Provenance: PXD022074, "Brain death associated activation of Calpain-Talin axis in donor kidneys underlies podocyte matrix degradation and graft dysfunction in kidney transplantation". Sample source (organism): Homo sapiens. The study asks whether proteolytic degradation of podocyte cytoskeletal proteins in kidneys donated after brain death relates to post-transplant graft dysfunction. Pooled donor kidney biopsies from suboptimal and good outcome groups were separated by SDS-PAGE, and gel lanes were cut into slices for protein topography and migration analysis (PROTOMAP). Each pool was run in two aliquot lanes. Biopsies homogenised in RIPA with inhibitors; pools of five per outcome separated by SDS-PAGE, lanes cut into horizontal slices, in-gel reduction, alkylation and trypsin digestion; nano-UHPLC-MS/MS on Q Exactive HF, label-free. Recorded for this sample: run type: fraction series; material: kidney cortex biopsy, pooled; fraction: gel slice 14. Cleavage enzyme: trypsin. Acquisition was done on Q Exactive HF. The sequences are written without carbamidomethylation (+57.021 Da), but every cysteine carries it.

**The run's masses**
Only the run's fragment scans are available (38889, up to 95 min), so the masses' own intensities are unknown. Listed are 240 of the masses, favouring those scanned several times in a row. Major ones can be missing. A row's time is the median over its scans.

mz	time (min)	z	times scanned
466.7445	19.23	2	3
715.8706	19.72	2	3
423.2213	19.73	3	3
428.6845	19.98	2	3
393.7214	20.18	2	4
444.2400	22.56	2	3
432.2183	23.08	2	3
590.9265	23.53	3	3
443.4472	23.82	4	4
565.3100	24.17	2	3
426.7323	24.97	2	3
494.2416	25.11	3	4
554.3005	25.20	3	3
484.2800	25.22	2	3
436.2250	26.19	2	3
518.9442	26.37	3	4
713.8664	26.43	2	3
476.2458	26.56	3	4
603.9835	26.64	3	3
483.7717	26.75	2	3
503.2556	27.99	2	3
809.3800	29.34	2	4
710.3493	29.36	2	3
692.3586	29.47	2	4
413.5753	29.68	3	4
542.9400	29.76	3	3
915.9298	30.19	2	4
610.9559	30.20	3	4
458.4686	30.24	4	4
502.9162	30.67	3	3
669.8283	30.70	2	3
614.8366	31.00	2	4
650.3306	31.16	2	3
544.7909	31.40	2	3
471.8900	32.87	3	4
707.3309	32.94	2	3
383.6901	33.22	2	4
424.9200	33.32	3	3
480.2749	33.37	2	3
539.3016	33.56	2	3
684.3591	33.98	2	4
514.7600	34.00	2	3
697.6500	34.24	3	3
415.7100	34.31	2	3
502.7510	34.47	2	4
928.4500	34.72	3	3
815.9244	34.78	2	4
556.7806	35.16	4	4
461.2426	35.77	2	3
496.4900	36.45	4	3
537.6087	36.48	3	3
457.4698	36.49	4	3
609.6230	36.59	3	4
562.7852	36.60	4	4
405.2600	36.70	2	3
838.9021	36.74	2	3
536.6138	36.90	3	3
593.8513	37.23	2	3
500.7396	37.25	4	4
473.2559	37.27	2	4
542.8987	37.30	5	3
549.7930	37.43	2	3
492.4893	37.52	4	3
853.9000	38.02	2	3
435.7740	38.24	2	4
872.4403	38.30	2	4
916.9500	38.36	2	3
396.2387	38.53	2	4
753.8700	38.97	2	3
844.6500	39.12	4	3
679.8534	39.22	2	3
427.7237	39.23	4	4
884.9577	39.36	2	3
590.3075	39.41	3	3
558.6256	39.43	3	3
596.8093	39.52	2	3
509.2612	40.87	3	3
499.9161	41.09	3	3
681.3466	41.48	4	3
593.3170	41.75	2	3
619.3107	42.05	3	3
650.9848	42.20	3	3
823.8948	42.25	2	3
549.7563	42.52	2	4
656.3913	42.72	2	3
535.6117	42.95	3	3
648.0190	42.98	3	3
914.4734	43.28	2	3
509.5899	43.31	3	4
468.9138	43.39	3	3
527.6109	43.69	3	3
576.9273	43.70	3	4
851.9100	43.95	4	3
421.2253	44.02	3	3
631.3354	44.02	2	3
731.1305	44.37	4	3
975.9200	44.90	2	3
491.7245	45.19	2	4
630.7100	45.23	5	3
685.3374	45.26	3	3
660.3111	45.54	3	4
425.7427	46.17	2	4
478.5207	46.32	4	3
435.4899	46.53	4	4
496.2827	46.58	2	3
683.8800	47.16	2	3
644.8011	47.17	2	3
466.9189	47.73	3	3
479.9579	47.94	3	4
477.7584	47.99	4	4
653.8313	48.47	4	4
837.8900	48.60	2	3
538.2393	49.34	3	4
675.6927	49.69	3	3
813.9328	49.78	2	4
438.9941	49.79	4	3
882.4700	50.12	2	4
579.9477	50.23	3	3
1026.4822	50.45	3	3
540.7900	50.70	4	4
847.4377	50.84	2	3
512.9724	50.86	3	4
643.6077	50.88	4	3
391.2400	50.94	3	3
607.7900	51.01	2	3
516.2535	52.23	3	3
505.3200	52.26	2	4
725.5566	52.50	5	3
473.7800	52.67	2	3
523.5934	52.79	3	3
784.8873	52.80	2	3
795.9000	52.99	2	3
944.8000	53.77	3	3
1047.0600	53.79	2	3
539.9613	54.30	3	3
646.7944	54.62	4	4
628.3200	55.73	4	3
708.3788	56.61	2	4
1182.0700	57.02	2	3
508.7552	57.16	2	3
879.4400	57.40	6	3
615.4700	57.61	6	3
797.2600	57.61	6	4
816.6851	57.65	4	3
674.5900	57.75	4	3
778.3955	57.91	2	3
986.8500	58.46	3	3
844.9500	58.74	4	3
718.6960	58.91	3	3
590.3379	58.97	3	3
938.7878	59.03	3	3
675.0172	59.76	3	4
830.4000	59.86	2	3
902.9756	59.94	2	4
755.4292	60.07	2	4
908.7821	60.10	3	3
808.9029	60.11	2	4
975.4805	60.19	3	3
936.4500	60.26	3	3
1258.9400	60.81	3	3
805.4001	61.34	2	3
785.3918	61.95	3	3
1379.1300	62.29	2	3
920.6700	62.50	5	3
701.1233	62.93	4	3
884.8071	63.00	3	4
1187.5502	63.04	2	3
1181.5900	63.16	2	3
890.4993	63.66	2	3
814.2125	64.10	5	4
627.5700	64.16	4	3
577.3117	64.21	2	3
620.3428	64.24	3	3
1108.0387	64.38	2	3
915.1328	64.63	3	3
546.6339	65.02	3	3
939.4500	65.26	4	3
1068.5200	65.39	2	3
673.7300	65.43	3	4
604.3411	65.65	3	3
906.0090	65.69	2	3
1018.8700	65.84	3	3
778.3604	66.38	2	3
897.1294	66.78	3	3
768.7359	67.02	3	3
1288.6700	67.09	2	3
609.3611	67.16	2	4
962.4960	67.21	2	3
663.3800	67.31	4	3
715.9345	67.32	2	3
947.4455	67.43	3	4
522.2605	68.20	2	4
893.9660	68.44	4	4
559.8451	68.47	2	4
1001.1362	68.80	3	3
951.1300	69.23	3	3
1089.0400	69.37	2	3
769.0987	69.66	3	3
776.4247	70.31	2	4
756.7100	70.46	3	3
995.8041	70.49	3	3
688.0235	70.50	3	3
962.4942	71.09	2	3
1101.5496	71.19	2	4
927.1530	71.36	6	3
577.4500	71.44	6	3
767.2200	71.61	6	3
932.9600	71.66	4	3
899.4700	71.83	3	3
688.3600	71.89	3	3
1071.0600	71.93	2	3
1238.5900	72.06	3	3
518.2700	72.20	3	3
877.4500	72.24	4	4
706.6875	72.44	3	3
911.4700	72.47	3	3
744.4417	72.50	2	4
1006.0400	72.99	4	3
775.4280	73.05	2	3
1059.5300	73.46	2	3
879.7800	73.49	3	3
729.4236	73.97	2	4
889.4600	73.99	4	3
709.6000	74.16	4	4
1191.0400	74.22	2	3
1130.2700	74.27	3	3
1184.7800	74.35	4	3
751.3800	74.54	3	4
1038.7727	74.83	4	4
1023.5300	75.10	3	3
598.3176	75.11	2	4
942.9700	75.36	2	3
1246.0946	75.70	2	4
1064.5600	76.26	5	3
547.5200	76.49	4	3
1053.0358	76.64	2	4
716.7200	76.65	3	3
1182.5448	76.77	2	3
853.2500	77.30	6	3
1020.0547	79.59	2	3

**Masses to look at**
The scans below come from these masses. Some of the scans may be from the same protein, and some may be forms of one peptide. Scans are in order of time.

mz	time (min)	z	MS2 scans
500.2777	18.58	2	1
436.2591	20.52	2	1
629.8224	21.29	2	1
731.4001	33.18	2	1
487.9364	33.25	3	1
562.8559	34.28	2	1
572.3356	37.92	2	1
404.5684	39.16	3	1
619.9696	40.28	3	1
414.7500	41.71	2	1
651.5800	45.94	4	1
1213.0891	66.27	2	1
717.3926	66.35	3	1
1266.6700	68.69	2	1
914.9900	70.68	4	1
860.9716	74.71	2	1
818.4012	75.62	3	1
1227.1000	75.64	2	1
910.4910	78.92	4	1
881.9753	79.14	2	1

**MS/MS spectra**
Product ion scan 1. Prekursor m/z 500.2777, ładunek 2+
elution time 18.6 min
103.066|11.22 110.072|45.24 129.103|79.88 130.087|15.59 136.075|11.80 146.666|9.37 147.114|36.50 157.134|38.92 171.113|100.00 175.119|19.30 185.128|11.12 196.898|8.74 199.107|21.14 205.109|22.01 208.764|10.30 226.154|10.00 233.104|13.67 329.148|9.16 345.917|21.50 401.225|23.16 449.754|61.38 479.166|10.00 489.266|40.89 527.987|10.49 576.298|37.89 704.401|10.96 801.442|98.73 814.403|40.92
First choice: TPPKSPSSAK
ID confidence: 0.99
Competing matches: n/a
Marked peaks:
103.066|11.22[unknown] 110.072|45.24[unknown] 129.103|79.88[y1-H2O] 130.087|15.59[y1-NH3] 136.075|11.80[unknown] 146.666|9.37[unknown] 147.114|36.50[y1] 157.134|38.92[unknown] 171.113|100.00[a2] 175.119|19.30[unknown] 185.128|11.12[unknown] 196.898|8.74[unknown] 199.107|21.14[b2] 205.109|22.01[unknown] 208.764|10.30[unknown] 226.154|10.00[int. PK] 233.104|13.67[unknown] 329.148|9.16[unknown] 345.917|21.50[unknown] 401.225|23.16[y8++] 449.754|61.38[y9++] 479.166|10.00[unknown] 489.266|40.89[y5] 527.987|10.49[unknown] 576.298|37.89[y6] 704.401|10.96[y7] 801.442|98.73[y8] 814.403|40.92[unknown]

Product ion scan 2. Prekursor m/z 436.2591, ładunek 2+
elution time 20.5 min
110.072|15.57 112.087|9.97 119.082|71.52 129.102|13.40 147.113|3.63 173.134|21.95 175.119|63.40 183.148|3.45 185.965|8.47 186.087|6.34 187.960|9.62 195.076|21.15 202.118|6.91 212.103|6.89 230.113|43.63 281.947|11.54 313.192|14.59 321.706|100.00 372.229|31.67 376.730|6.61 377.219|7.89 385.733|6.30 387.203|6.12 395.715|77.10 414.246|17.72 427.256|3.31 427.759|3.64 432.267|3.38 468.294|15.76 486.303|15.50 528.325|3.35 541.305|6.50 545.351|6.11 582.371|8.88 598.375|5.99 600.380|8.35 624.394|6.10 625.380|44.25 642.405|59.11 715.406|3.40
First choice: TQPLTRR
ID confidence: 0.99
Competing matches: n/a
Marked peaks:
110.072|15.57[unknown] 112.087|9.97[Imm-R-NH3] 119.082|71.52[unknown] 129.102|13.40[unknown] 147.113|3.63[unknown] 173.134|21.95[unknown] 175.119|63.40[y1] 183.148|3.45[unknown] 185.965|8.47[unknown] 186.087|6.34[unknown] 187.960|9.62[unknown] 195.076|21.15[unknown] 202.118|6.91[a2] 212.103|6.89[b2-H2O] 230.113|43.63[b2] 281.947|11.54[unknown] 313.192|14.59[y5-NH3++] 321.706|100.00[y5++] 372.229|31.67[unknown] 376.730|6.61[y6-H2O++] 377.219|7.89[y6-NH3++] 385.733|6.30[y6++] 387.203|6.12[unknown] 395.715|77.10[unknown] 414.246|17.72[unknown] 427.256|3.31[parent-H2O++] 427.759|3.64[unknown] 432.267|3.38[y3] 468.294|15.76[int. PLTR] 486.303|15.50[unknown] 528.325|3.35[y4-NH3] 541.305|6.50[unknown] 545.351|6.11[y4] 582.371|8.88[unknown] 598.375|5.99[unknown] 600.380|8.35[unknown] 624.394|6.10[y5-H2O] 625.380|44.25[y5-NH3] 642.405|59.11[y5] 715.406|3.40[unknown]

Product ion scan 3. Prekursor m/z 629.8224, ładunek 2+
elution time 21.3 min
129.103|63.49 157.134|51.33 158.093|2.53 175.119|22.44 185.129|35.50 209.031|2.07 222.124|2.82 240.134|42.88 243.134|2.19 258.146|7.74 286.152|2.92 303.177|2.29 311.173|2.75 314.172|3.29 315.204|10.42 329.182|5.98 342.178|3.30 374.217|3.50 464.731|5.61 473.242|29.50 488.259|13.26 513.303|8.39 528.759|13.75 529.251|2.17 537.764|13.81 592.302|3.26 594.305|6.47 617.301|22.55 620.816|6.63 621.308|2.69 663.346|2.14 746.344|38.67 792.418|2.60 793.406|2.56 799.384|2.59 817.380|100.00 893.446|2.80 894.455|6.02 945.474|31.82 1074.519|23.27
First choice: ALEKAEENAQR
ID confidence: 0.99
Competing matches: n/a
Marked peaks:
129.103|63.49[unknown] 157.134|51.33[a2] 158.093|2.53[y1-NH3] 175.119|22.44[y1] 185.129|35.50[b2] 209.031|2.07[unknown] 222.124|2.82[unknown] 240.134|42.88[int. EK-H2O] 243.134|2.19[int. LE] 258.146|7.74[int. EK] 286.152|2.92[y2-NH3] 303.177|2.29[y2] 311.173|2.75[int. EKA-H2O] 314.172|3.29[b3] 315.204|10.42[unknown] 329.182|5.98[int. EKA] 342.178|3.30[unknown] 374.217|3.50[y3] 464.731|5.61[y8-NH3++] 473.242|29.50[y8++] 488.259|13.26[y4] 513.303|8.39[b5] 528.759|13.75[y9-H2O++] 529.251|2.17[y9-NH3++] 537.764|13.81[y9++] 592.302|3.26[unknown] 594.305|6.47[y10++] 617.301|22.55[y5] 620.816|6.63[parent-H2O++] 621.308|2.69[parent-NH3++] 663.346|2.14[unknown] 746.344|38.67[y6] 792.418|2.60[unknown] 793.406|2.56[unknown] 799.384|2.59[unknown] 817.380|100.00[y7] 893.446|2.80[unknown] 894.455|6.02[unknown] 945.474|31.82[y8] 1074.519|23.27[y9]

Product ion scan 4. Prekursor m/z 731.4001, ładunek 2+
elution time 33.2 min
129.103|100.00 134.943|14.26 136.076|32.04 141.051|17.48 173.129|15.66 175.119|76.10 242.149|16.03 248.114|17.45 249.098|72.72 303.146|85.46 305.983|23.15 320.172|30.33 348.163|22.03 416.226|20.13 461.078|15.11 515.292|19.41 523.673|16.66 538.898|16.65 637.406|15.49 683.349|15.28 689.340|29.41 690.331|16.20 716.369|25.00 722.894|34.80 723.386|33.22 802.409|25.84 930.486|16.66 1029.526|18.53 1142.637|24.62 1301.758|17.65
First choice: YRIVQLGGSNAQR
ID confidence: 0.99
Competing matches: n/a
Marked peaks:
129.103|100.00[unknown] 134.943|14.26[unknown] 136.076|32.04[Imm-Y] 141.051|17.48[unknown] 173.129|15.66[unknown] 175.119|76.10[y1] 242.149|16.03[int. QL] 248.114|17.45[unknown] 249.098|72.72[unknown] 303.146|85.46[b2-NH3] 305.983|23.15[unknown] 320.172|30.33[b2] 348.163|22.03[unknown] 416.226|20.13[b3-NH3] 461.078|15.11[unknown] 515.292|19.41[b4-NH3] 523.673|16.66[unknown] 538.898|16.65[unknown] 637.406|15.49[unknown] 683.349|15.28[unknown] 689.340|29.41[y7] 690.331|16.20[unknown] 716.369|25.00[unknown] 722.894|34.80[parent-NH3++] 723.386|33.22[unknown] 802.409|25.84[y8] 930.486|16.66[y9] 1029.526|18.53[y10] 1142.637|24.62[y11] 1301.758|17.65[unknown]

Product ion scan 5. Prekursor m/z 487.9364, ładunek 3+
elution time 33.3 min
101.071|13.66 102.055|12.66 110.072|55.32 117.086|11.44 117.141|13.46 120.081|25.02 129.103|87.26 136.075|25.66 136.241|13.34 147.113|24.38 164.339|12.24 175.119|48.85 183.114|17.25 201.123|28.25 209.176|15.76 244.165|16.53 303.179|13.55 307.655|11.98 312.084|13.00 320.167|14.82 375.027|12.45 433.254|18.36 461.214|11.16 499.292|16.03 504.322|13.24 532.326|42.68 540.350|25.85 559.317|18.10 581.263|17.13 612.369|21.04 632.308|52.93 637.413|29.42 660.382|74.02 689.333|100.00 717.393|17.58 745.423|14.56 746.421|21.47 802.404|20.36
The same neutral mass as scan 4, at another charge and at about the same time. Recurring here: that scan's b2, y1, y7 and y8.
First choice: YRIVQLGGSNAQR
ID confidence: 0.99
Competing matches: n/a
Marked peaks:
101.071|13.66[Imm-Q] 102.055|12.66[unknown] 110.072|55.32[unknown] 117.086|11.44[unknown] 117.141|13.46[unknown] 120.081|25.02[unknown] 129.103|87.26[unknown] 136.075|25.66[Imm-Y] 136.241|13.34[unknown] 147.113|24.38[unknown] 164.339|12.24[unknown] 175.119|48.85[y1] 183.114|17.25[unknown] 201.123|28.25[unknown] 209.176|15.76[unknown] 244.165|16.53[unknown] 303.179|13.55[y2] 307.655|11.98[y6-H2O++] 312.084|13.00[unknown] 320.167|14.82[b2] 375.027|12.45[unknown] 433.254|18.36[b3] 461.214|11.16[unknown] 499.292|16.03[unknown] 504.322|13.24[unknown] 532.326|42.68[b4] 540.350|25.85[unknown] 559.317|18.10[unknown] 581.263|17.13[unknown] 612.369|21.04[unknown] 632.308|52.93[y6] 637.413|29.42[unknown] 660.382|74.02[b5] 689.333|100.00[y7] 717.393|17.58[unknown] 745.423|14.56[unknown] 746.421|21.47[unknown] 802.404|20.36[y8]

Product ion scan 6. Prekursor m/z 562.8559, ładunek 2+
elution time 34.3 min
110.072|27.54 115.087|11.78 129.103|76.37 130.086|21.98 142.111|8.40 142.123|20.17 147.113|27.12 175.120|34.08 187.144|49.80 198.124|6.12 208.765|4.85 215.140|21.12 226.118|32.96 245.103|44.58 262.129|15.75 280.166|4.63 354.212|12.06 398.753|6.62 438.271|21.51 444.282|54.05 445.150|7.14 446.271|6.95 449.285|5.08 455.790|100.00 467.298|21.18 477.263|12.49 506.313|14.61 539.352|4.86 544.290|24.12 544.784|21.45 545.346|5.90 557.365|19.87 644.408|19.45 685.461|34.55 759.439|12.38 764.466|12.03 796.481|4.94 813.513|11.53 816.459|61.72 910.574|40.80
First choice: ITPQKLPSLK
ID confidence: 0.99
Competing matches: n/a
Marked peaks:
110.072|27.54[unknown] 115.087|11.78[unknown] 129.103|76.37[y1-H2O] 130.086|21.98[y1-NH3] 142.111|8.40[unknown] 142.123|20.17[unknown] 147.113|27.12[y1] 175.120|34.08[unknown] 187.144|49.80[a2] 198.124|6.12[int. PQ-CO] 208.765|4.85[unknown] 215.140|21.12[b2] 226.118|32.96[int. PQ] 245.103|44.58[unknown] 262.129|15.75[unknown] 280.166|4.63[unknown] 354.212|12.06[int. PQK] 398.753|6.62[y7-NH3++] 438.271|21.51[unknown] 444.282|54.05[y4] 445.150|7.14[unknown] 446.271|6.95[unknown] 449.285|5.08[unknown] 455.790|100.00[y8++] 467.298|21.18[int. PQKL] 477.263|12.49[unknown] 506.313|14.61[y9++] 539.352|4.86[y5-H2O] 544.290|24.12[unknown] 544.784|21.45[unknown] 545.346|5.90[unknown] 557.365|19.87[y5] 644.408|19.45[unknown] 685.461|34.55[y6] 759.439|12.38[unknown] 764.466|12.03[unknown] 796.481|4.94[unknown] 813.513|11.53[y7] 816.459|61.72[unknown] 910.574|40.80[y8]

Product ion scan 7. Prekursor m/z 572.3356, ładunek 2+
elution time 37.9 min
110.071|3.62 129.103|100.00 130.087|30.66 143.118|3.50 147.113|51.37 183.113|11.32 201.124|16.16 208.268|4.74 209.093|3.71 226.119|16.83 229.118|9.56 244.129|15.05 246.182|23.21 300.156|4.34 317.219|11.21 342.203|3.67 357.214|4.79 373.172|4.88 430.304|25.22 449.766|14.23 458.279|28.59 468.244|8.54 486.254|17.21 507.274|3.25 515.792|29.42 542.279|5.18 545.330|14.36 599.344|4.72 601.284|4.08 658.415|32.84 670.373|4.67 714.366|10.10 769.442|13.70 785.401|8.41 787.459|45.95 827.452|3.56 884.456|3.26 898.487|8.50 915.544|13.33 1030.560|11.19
First choice: LDKELDLAVK
ID confidence: 0.99
Competing matches: n/a
Marked peaks:
110.071|3.62[unknown] 129.103|100.00[y1-H2O] 130.087|30.66[y1-NH3] 143.118|3.50[unknown] 147.113|51.37[y1] 183.113|11.32[unknown] 201.124|16.16[a2] 208.268|4.74[unknown] 209.093|3.71[unknown] 226.119|16.83[unknown] 229.118|9.56[b2] 244.129|15.05[int. DK] 246.182|23.21[y2] 300.156|4.34[int. DLA] 317.219|11.21[y3] 342.203|3.67[int. LDL] 357.214|4.79[b3] 373.172|4.88[int. DKE] 430.304|25.22[y4] 449.766|14.23[y8-NH3++] 458.279|28.59[y8++] 468.244|8.54[b4-H2O] 486.254|17.21[b4] 507.274|3.25[y9-NH3++] 515.792|29.42[y9++] 542.279|5.18[unknown] 545.330|14.36[y5] 599.344|4.72[b5] 601.284|4.08[unknown] 658.415|32.84[y6] 670.373|4.67[unknown] 714.366|10.10[b6] 769.442|13.70[y7-H2O] 785.401|8.41[unknown] 787.459|45.95[y7] 827.452|3.56[b7] 884.456|3.26[unknown] 898.487|8.50[b8] 915.544|13.33[y8] 1030.560|11.19[unknown]

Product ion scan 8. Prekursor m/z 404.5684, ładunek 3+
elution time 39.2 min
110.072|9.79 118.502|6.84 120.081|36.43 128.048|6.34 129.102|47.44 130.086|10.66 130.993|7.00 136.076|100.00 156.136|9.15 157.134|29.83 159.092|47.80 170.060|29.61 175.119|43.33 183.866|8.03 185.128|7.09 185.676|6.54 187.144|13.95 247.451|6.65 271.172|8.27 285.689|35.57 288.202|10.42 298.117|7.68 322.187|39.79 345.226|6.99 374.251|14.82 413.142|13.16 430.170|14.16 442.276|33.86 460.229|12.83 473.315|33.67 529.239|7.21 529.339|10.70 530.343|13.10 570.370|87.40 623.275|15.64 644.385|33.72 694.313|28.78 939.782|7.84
First choice: WQDVLPVARK
ID confidence: 0.99
Competing matches: n/a
Marked peaks:
110.072|9.79[unknown] 118.502|6.84[unknown] 120.081|36.43[unknown] 128.048|6.34[unknown] 129.102|47.44[y1-H2O] 130.086|10.66[y1-NH3] 130.993|7.00[unknown] 136.076|100.00[unknown] 156.136|9.15[unknown] 157.134|29.83[unknown] 159.092|47.80[Imm-W] 170.060|29.61[unknown] 175.119|43.33[unknown] 183.866|8.03[unknown] 185.128|7.09[unknown] 185.676|6.54[unknown] 187.144|13.95[unknown] 247.451|6.65[unknown] 271.172|8.27[unknown] 285.689|35.57[y5++] 288.202|10.42[unknown] 298.117|7.68[b2-NH3] 322.187|39.79[unknown] 345.226|6.99[unknown] 374.251|14.82[y3] 413.142|13.16[b3-NH3] 430.170|14.16[b3] 442.276|33.86[unknown] 460.229|12.83[unknown] 473.315|33.67[y4] 529.239|7.21[b4] 529.339|10.70[unknown] 530.343|13.10[unknown] 570.370|87.40[y5] 623.275|15.64[unknown] 644.385|33.72[unknown] 694.313|28.78[unknown] 939.782|7.84[unknown]

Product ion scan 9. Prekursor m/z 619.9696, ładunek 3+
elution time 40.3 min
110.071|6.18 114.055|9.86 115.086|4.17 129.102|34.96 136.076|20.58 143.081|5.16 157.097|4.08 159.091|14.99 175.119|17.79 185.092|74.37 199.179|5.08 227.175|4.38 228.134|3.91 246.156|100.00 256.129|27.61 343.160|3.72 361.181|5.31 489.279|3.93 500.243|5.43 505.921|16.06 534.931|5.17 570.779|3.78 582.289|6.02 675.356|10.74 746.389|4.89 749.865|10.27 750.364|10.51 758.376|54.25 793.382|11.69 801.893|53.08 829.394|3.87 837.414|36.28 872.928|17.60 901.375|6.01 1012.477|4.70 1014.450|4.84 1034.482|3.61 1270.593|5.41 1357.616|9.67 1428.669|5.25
First choice: [Acetyl]-AAASPLRDCQAWKDAR
ID confidence: 0.99
Competing matches: n/a
Marked peaks:
110.071|6.18[unknown] 114.055|9.86[b1] 115.086|4.17[int. AA-CO] 129.102|34.96[unknown] 136.076|20.58[unknown] 143.081|5.16[int. AA] 157.097|4.08[a2] 159.091|14.99[Imm-W] 175.119|17.79[y1] 185.092|74.37[b2] 199.179|5.08[unknown] 227.175|4.38[unknown] 228.134|3.91[a3] 246.156|100.00[y2] 256.129|27.61[b3] 343.160|3.72[b4] 361.181|5.31[y3] 489.279|3.93[y4] 500.243|5.43[unknown] 505.921|16.06[unknown] 534.931|5.17[y13+++] 570.779|3.78[unknown] 582.289|6.02[y15+++] 675.356|10.74[y5] 746.389|4.89[y6] 749.865|10.27[y12-NH3++] 750.364|10.51[y12-NH3++ iso1] 758.376|54.25[y12++] 793.382|11.69[y13-NH3++] 801.893|53.08[y13++] 829.394|3.87[unknown] 837.414|36.28[y14++] 872.928|17.60[y15++] 901.375|6.01[unknown] 1012.477|4.70[unknown] 1014.450|4.84[unknown] 1034.482|3.61[y8] 1270.593|5.41[unknown] 1357.616|9.67[unknown] 1428.669|5.25[unknown]

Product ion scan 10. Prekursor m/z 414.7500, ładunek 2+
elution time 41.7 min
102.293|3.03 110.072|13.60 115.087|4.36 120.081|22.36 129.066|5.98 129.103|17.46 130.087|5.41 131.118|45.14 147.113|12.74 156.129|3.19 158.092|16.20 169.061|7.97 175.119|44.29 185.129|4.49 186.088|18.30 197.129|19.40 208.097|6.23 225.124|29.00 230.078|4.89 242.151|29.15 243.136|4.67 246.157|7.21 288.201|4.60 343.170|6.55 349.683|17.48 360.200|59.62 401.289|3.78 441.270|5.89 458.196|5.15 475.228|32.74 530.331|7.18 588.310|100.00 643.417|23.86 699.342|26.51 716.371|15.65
First choice: GQLELLR
ID confidence: 0.99
Competing matches: n/a
Marked peaks:
102.293|3.03[unknown] 110.072|13.60[unknown] 115.087|4.36[unknown] 120.081|22.36[unknown] 129.066|5.98[unknown] 129.103|17.46[unknown] 130.087|5.41[unknown] 131.118|45.14[unknown] 147.113|12.74[unknown] 156.129|3.19[unknown] 158.092|16.20[a2] 169.061|7.97[b2-NH3] 175.119|44.29[y1] 185.129|4.49[unknown] 186.088|18.30[b2] 197.129|19.40[unknown] 208.097|6.23[unknown] 225.124|29.00[unknown] 230.078|4.89[unknown] 242.151|29.15[unknown] 243.136|4.67[unknown] 246.157|7.21[unknown] 288.201|4.60[y2] 343.170|6.55[unknown] 349.683|17.48[unknown] 360.200|59.62[unknown] 401.289|3.78[y3] 441.270|5.89[unknown] 458.196|5.15[unknown] 475.228|32.74[unknown] 530.331|7.18[y4] 588.310|100.00[unknown] 643.417|23.86[y5] 699.342|26.51[unknown] 716.371|15.65[unknown]

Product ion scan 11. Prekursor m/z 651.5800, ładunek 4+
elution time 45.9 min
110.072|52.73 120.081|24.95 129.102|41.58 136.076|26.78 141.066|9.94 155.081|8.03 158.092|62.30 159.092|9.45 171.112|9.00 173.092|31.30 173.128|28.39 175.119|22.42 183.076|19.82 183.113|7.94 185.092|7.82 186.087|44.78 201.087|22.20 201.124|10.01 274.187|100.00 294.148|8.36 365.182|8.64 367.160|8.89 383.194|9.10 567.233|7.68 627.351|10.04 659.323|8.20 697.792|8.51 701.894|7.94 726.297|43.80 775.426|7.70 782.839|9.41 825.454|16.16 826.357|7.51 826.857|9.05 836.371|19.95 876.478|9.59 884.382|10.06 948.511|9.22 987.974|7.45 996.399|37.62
First choice: EALSINPTDAWSVHTVAHIHEM[Oxidation]K picked at isotope +1
ID confidence: 0.55
Competing matches: anything else (confidence 0.45)
Marked peaks:
110.072|52.73[Imm-H] 120.081|24.95[unknown] 129.102|41.58[y1-H2O] 136.076|26.78[unknown] 141.066|9.94[unknown] 155.081|8.03[unknown] 158.092|62.30[unknown] 159.092|9.45[Imm-W] 171.112|9.00[unknown] 173.092|31.30[a2] 173.128|28.39[unknown] 175.119|22.42[unknown] 183.076|19.82[b2-H2O] 183.113|7.94[unknown] 185.092|7.82[unknown] 186.087|44.78[unknown] 201.087|22.20[b2] 201.124|10.01[unknown] 274.187|100.00[unknown] 294.148|8.36[y2] 365.182|8.64[unknown] 367.160|8.89[unknown] 383.194|9.10[b4-H2O] 567.233|7.68[unknown] 627.351|10.04[unknown] 659.323|8.20[unknown] 697.792|8.51[unknown] 701.894|7.94[unknown] 726.297|43.80[unknown] 775.426|7.70[unknown] 782.839|9.41[unknown] 825.454|16.16[unknown] 826.357|7.51[unknown] 826.857|9.05[unknown] 836.371|19.95[unknown] 876.478|9.59[unknown] 884.382|10.06[unknown] 948.511|9.22[unknown] 987.974|7.45[y17++] 996.399|37.62[unknown]

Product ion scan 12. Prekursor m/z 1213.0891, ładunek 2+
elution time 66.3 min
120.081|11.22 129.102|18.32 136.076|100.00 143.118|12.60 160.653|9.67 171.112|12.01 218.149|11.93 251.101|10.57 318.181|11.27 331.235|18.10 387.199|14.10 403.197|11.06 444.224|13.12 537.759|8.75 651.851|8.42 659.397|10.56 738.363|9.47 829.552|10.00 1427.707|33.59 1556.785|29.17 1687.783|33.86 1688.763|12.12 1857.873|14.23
First choice: GIYSFGLMETNFYDQAEKLAK
ID confidence: 0.90
Competing matches: n/a
Marked peaks:
120.081|11.22[Imm-F] 129.102|18.32[y1-H2O] 136.076|100.00[Imm-Y] 143.118|12.60[a2] 160.653|9.67[unknown] 171.112|12.01[b2] 218.149|11.93[y2] 251.101|10.57[int. YS] 318.181|11.27[int. FGL] 331.235|18.10[y3] 387.199|14.10[unknown] 403.197|11.06[b4-H2O] 444.224|13.12[unknown] 537.759|8.75[unknown] 651.851|8.42[unknown] 659.397|10.56[y6] 738.363|9.47[b7] 829.552|10.00[unknown] 1427.707|33.59[y12] 1556.785|29.17[y13] 1687.783|33.86[y14] 1688.763|12.12[unknown] 1857.873|14.23[y16]

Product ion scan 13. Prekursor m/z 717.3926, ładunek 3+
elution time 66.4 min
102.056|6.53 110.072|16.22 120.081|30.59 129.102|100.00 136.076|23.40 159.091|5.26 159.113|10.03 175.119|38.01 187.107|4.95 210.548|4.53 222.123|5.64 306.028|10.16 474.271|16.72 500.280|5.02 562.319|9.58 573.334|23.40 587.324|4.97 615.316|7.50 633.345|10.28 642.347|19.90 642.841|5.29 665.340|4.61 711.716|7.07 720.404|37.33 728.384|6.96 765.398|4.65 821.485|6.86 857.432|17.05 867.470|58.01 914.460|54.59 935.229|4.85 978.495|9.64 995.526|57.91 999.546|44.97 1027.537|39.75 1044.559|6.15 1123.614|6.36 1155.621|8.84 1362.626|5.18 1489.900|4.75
First choice: RDELTLEGIKQFFVAVER
ID confidence: 0.99
Competing matches: n/a
Marked peaks:
102.056|6.53[Imm-E] 110.072|16.22[unknown] 120.081|30.59[Imm-F] 129.102|100.00[unknown] 136.076|23.40[unknown] 159.091|5.26[unknown] 159.113|10.03[unknown] 175.119|38.01[y1] 187.107|4.95[unknown] 210.548|4.53[unknown] 222.123|5.64[unknown] 306.028|10.16[unknown] 474.271|16.72[y4] 500.280|5.02[unknown] 562.319|9.58[y9++] 573.334|23.40[y5] 587.324|4.97[unknown] 615.316|7.50[b5] 633.345|10.28[b11-H2O++] 642.347|19.90[b11++] 642.841|5.29[unknown] 665.340|4.61[unknown] 711.716|7.07[parent-NH3+++] 720.404|37.33[y6] 728.384|6.96[b6] 765.398|4.65[unknown] 821.485|6.86[unknown] 857.432|17.05[b7] 867.470|58.01[y7] 914.460|54.59[b8] 935.229|4.85[unknown] 978.495|9.64[y8-NH3] 995.526|57.91[y8] 999.546|44.97[a9] 1027.537|39.75[b9] 1044.559|6.15[unknown] 1123.614|6.36[y9] 1155.621|8.84[b10] 1362.626|5.18[unknown] 1489.900|4.75[unknown]

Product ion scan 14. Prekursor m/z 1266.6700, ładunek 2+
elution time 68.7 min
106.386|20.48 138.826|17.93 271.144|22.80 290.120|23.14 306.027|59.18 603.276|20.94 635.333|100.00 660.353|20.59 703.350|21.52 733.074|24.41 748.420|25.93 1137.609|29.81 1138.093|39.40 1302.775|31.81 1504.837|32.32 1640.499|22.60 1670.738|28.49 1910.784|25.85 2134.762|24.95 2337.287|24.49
First choice: AADPTFVMGHAMATGLVLIGTGSSVK picked at isotope +1
ID confidence: 0.60
Competing matches: anything else (confidence 0.40)
Marked peaks:
106.386|20.48[unknown] 138.826|17.93[unknown] 271.144|22.80[unknown] 290.120|23.14[unknown] 306.027|59.18[unknown] 603.276|20.94[b6] 635.333|100.00[y7] 660.353|20.59[unknown] 703.350|21.52[unknown] 733.074|24.41[unknown] 748.420|25.93[y8] 1137.609|29.81[y23++] 1138.093|39.40[unknown] 1302.775|31.81[y14] 1504.837|32.32[y16] 1640.499|22.60[unknown] 1670.738|28.49[unknown] 1910.784|25.85[unknown] 2134.762|24.95[unknown] 2337.287|24.49[unknown]

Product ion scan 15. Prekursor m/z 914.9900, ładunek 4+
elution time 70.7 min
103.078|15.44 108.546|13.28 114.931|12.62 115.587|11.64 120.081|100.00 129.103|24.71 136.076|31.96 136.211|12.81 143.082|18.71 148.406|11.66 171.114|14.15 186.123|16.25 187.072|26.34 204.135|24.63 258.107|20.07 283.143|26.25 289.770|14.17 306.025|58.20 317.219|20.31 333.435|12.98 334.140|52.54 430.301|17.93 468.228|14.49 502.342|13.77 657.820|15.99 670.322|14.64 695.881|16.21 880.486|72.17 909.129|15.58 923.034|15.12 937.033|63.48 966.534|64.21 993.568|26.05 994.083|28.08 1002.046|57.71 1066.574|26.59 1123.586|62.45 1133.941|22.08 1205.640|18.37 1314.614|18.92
First choice: AADPTFVMGHAMATGLVLIGTGSSVKLDKELDLAVK picked at isotope +1
ID confidence: 0.60
Competing matches: anything else (confidence 0.40)
Marked peaks:
103.078|15.44[unknown] 108.546|13.28[unknown] 114.931|12.62[unknown] 115.587|11.64[unknown] 120.081|100.00[Imm-F] 129.103|24.71[y1-H2O] 136.076|31.96[unknown] 136.211|12.81[unknown] 143.082|18.71[b2] 148.406|11.66[unknown] 171.114|14.15[unknown] 186.123|16.25[unknown] 187.072|26.34[unknown] 204.135|24.63[unknown] 258.107|20.07[b3] 283.143|26.25[unknown] 289.770|14.17[unknown] 306.025|58.20[unknown] 317.219|20.31[y3] 333.435|12.98[unknown] 334.140|52.54[unknown] 430.301|17.93[y4] 468.228|14.49[unknown] 502.342|13.77[unknown] 657.820|15.99[unknown] 670.322|14.64[unknown] 695.881|16.21[unknown] 880.486|72.17[y17++] 909.129|15.58[unknown] 923.034|15.12[unknown] 937.033|63.48[y18++] 966.534|64.21[unknown] 993.568|26.05[y19++] 994.083|28.08[unknown] 1002.046|57.71[unknown] 1066.574|26.59[unknown] 1123.586|62.45[unknown] 1133.941|22.08[unknown] 1205.640|18.37[unknown] 1314.614|18.92[unknown]

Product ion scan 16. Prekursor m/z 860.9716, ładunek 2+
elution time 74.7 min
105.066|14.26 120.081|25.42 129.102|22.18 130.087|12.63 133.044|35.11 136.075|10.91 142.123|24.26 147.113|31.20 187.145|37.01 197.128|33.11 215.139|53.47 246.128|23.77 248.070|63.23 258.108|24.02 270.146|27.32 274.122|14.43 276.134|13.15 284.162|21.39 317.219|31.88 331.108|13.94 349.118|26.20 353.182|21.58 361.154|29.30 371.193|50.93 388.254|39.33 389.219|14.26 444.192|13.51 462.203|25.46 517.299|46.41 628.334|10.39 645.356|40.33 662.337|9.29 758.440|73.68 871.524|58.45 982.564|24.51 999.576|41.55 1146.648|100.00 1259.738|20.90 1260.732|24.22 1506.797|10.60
First choice: ITSCIFQLLQEAGIK
ID confidence: 0.99
Competing matches: n/a
Marked peaks:
105.066|14.26[unknown] 120.081|25.42[Imm-F] 129.102|22.18[y1-H2O] 130.087|12.63[y1-NH3] 133.044|35.11[Imm-C(cam)] 136.075|10.91[unknown] 142.123|24.26[unknown] 147.113|31.20[y1] 187.145|37.01[a2] 197.128|33.11[b2-H2O] 215.139|53.47[b2] 246.128|23.77[int. CI-CO] 248.070|63.23[int. SC] 258.108|24.02[int. QE] 270.146|27.32[unknown] 274.122|14.43[int. CI] 276.134|13.15[int. FQ] 284.162|21.39[b3-H2O] 317.219|31.88[y3] 331.108|13.94[int. TSC-H2O] 349.118|26.20[int. TSC] 353.182|21.58[int. LQE-H2O] 361.154|29.30[int. SCI] 371.193|50.93[int. LQE] 388.254|39.33[y4] 389.219|14.26[int. IFQ] 444.192|13.51[b4-H2O] 462.203|25.46[b4] 517.299|46.41[y5] 628.334|10.39[y6-NH3] 645.356|40.33[y6] 662.337|9.29[unknown] 758.440|73.68[y7] 871.524|58.45[y8] 982.564|24.51[y9-NH3] 999.576|41.55[y9] 1146.648|100.00[y10] 1259.738|20.90[y11] 1260.732|24.22[y11 iso1] 1506.797|10.60[y13]

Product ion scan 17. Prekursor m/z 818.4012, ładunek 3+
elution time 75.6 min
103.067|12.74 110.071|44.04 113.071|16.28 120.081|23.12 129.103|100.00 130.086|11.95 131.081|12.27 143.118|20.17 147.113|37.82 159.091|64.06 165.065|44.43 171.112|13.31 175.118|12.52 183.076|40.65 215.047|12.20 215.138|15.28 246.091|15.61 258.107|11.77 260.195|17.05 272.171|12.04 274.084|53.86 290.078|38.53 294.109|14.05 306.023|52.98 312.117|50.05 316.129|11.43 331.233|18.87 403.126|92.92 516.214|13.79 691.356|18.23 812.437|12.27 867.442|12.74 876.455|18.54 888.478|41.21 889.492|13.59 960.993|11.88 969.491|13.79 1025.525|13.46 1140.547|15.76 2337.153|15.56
First choice: [Acetyl]-ACELWEQILQDHPTDMLALK
ID confidence: 0.90
Competing matches: n/a
Marked peaks:
103.067|12.74[unknown] 110.071|44.04[Imm-H] 113.071|16.28[unknown] 120.081|23.12[unknown] 129.103|100.00[y1-H2O] 130.086|11.95[y1-NH3] 131.081|12.27[unknown] 143.118|20.17[unknown] 147.113|37.82[y1] 159.091|64.06[Imm-W] 165.065|44.43[unknown] 171.112|13.31[unknown] 175.118|12.52[unknown] 183.076|40.65[unknown] 215.047|12.20[unknown] 215.138|15.28[unknown] 246.091|15.61[a2] 258.107|11.77[int. EQ] 260.195|17.05[y2] 272.171|12.04[unknown] 274.084|53.86[b2] 290.078|38.53[int. CE] 294.109|14.05[unknown] 306.023|52.98[unknown] 312.117|50.05[unknown] 316.129|11.43[int. WE] 331.233|18.87[y3] 403.126|92.92[b3] 516.214|13.79[b4] 691.356|18.23[y12++] 812.437|12.27[unknown] 867.442|12.74[y15-H2O++] 876.455|18.54[y15++] 888.478|41.21[y8] 889.492|13.59[unknown] 960.993|11.88[unknown] 969.491|13.79[y16++] 1025.525|13.46[y9] 1140.547|15.76[unknown] 2337.153|15.56[unknown]

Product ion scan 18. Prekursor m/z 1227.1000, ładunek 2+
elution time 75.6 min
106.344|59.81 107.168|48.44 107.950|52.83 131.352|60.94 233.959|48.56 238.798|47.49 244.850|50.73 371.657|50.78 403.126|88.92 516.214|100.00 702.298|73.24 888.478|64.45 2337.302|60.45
First choice: [Acetyl]-ACELWEQILQDHPTDMLALK
ID confidence: 0.40
Competing matches: anything else (confidence 0.60)
Marked peaks:
106.344|59.81[unknown] 107.168|48.44[unknown] 107.950|52.83[unknown] 131.352|60.94[unknown] 233.959|48.56[unknown] 238.798|47.49[unknown] 244.850|50.73[unknown] 371.657|50.78[unknown] 403.126|88.92[b3] 516.214|100.00[b4] 702.298|73.24[b5] 888.478|64.45[y8] 2337.302|60.45[unknown]

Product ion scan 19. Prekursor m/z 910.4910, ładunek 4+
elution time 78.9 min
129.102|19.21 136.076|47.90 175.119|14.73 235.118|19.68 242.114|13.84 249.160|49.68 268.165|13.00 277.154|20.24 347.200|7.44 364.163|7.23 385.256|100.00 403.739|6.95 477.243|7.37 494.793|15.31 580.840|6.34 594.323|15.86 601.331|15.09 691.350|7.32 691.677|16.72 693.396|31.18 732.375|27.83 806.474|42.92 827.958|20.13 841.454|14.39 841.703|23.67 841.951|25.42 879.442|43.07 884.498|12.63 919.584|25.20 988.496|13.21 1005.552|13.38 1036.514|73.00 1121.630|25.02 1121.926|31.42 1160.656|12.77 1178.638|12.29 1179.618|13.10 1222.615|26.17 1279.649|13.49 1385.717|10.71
First choice: YLPPATQVVLISATLPHEILEMTNKFMTDPIR
ID confidence: 0.90
Competing matches: n/a
Marked peaks:
129.102|19.21[unknown] 136.076|47.90[Imm-Y] 175.119|14.73[y1] 235.118|19.68[int. PH] 242.114|13.84[unknown] 249.160|49.68[a2] 268.165|13.00[unknown] 277.154|20.24[b2] 347.200|7.44[unknown] 364.163|7.23[int. PHE] 385.256|100.00[y3] 403.739|6.95[unknown] 477.243|7.37[int. LPHE] 494.793|15.31[unknown] 580.840|6.34[unknown] 594.323|15.86[int. PPATQV] 601.331|15.09[y5] 691.350|7.32[y17+++] 691.677|16.72[unknown] 693.396|31.18[unknown] 732.375|27.83[y6] 806.474|42.92[unknown] 827.958|20.13[unknown] 841.454|14.39[y30++++] 841.703|23.67[y30++++ iso1] 841.951|25.42[y30++++ iso2] 879.442|43.07[y7] 884.498|12.63[unknown] 919.584|25.20[unknown] 988.496|13.21[unknown] 1005.552|13.38[unknown] 1036.514|73.00[y17++] 1121.630|25.02[unknown] 1121.926|31.42[unknown] 1160.656|12.77[unknown] 1178.638|12.29[unknown] 1179.618|13.10[unknown] 1222.615|26.17[y10] 1279.649|13.49[unknown] 1385.717|10.71[unknown]

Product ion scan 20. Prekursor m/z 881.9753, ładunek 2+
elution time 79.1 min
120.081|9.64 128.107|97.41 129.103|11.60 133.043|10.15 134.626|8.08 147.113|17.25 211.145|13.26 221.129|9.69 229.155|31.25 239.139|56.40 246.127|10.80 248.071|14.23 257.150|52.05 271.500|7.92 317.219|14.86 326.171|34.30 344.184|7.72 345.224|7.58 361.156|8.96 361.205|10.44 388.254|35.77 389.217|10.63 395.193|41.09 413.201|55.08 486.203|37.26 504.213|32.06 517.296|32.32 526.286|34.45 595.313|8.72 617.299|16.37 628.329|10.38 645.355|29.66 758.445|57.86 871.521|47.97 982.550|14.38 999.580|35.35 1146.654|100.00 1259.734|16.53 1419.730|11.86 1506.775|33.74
Against scan 16, the neutral mass is about 42.01 Da heavier. Shared peaks include that scan's y5, y6, y7, y8, y9, y10, y11 and y13. Moved by the same mass: scan 16's b2 to 257.150, b4 to 504.213.
First choice: [Acetyl]-ITSCIFQLLQEAGIK
ID confidence: 0.85
Competing matches: anything else (confidence 0.15)
Marked peaks:
120.081|9.64[Imm-F] 128.107|97.41[a1] 129.103|11.60[y1-H2O] 133.043|10.15[Imm-C(cam)] 134.626|8.08[unknown] 147.113|17.25[y1] 211.145|13.26[unknown] 221.129|9.69[unknown] 229.155|31.25[a2] 239.139|56.40[b2-H2O] 246.127|10.80[unknown] 248.071|14.23[int. SC] 257.150|52.05[b2] 271.500|7.92[unknown] 317.219|14.86[y3] 326.171|34.30[b3-H2O] 344.184|7.72[b3] 345.224|7.58[unknown] 361.156|8.96[int. SCI] 361.205|10.44[unknown] 388.254|35.77[y4] 389.217|10.63[int. IFQ] 395.193|41.09[unknown] 413.201|55.08[unknown] 486.203|37.26[b4-H2O] 504.213|32.06[b4] 517.296|32.32[y5] 526.286|34.45[unknown] 595.313|8.72[unknown] 617.299|16.37[b5] 628.329|10.38[y6-NH3] 645.355|29.66[y6] 758.445|57.86[y7] 871.521|47.97[y8] 982.550|14.38[y9-NH3] 999.580|35.35[y9] 1146.654|100.00[y10] 1259.734|16.53[y11] 1419.730|11.86[unknown] 1506.775|33.74[y13]

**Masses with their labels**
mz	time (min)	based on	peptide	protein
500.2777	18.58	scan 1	TPPKSPSSAK	MAPT
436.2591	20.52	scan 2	TQPLTRR	TTC38
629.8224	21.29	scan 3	ALEKAEENAQR	SMYD5
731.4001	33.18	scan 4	YRIVQLGGSNAQR	TTC38
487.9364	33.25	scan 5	YRIVQLGGSNAQR	TTC38
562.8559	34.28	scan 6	ITPQKLPSLK	AP3M1
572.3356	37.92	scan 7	LDKELDLAVK	TTC38
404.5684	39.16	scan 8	WQDVLPVARK	TTC38
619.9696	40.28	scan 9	[Acetyl]-AAASPLRDCQAWKDAR	TTC38
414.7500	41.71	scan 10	GQLELLR	SMYD5
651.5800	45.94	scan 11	EALSINPTDAWSVHTVAHIHEM[Oxidation]K picked at isotope +1 (uncertain)	TTC38, if the peptide is right
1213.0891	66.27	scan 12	GIYSFGLMETNFYDQAEKLAK	TTC38
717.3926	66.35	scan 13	RDELTLEGIKQFFVAVER	EIF4A3
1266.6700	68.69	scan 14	AADPTFVMGHAMATGLVLIGTGSSVK picked at isotope +1 (uncertain)	TTC38, if the peptide is right
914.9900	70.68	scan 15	AADPTFVMGHAMATGLVLIGTGSSVKLDKELDLAVK picked at isotope +1 (uncertain)	TTC38, if the peptide is right
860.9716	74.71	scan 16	ITSCIFQLLQEAGIK	PAICS
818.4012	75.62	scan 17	[Acetyl]-ACELWEQILQDHPTDMLALK	TTC38
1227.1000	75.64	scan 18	[Acetyl]-ACELWEQILQDHPTDMLALK (only a guess)	TTC38, if the peptide is right
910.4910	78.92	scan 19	YLPPATQVVLISATLPHEILEMTNKFMTDPIR	EIF4A3
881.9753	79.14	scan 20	[Acetyl]-ITSCIFQLLQEAGIK	PAICS

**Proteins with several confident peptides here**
- Scans 2, 4, 5, 7, 8, 9, 12 and 17: 7 peptides of Tetratricopeptide repeat protein 38 (TTC38, Q5R3I4). These scans cover residues 2-17, 85-94, 102-108, 127-146, 184-204, 313-322 and 403-415 of its 469 residues. Scans 11, 14, 15 and 18 may belong here too.
- Scans 3 and 10: 2 peptides of Protein-lysine N-trimethyltransferase SMYD5 (SMYD5, Q6GMV2). These scans cover residues 76-86 and 215-221 of its 418 residues.
- Scans 13 and 19: 2 peptides of Eukaryotic initiation factor 4A-III (EIF4A3, P38919). These scans cover residues 207-238 and 243-260 of its 411 residues.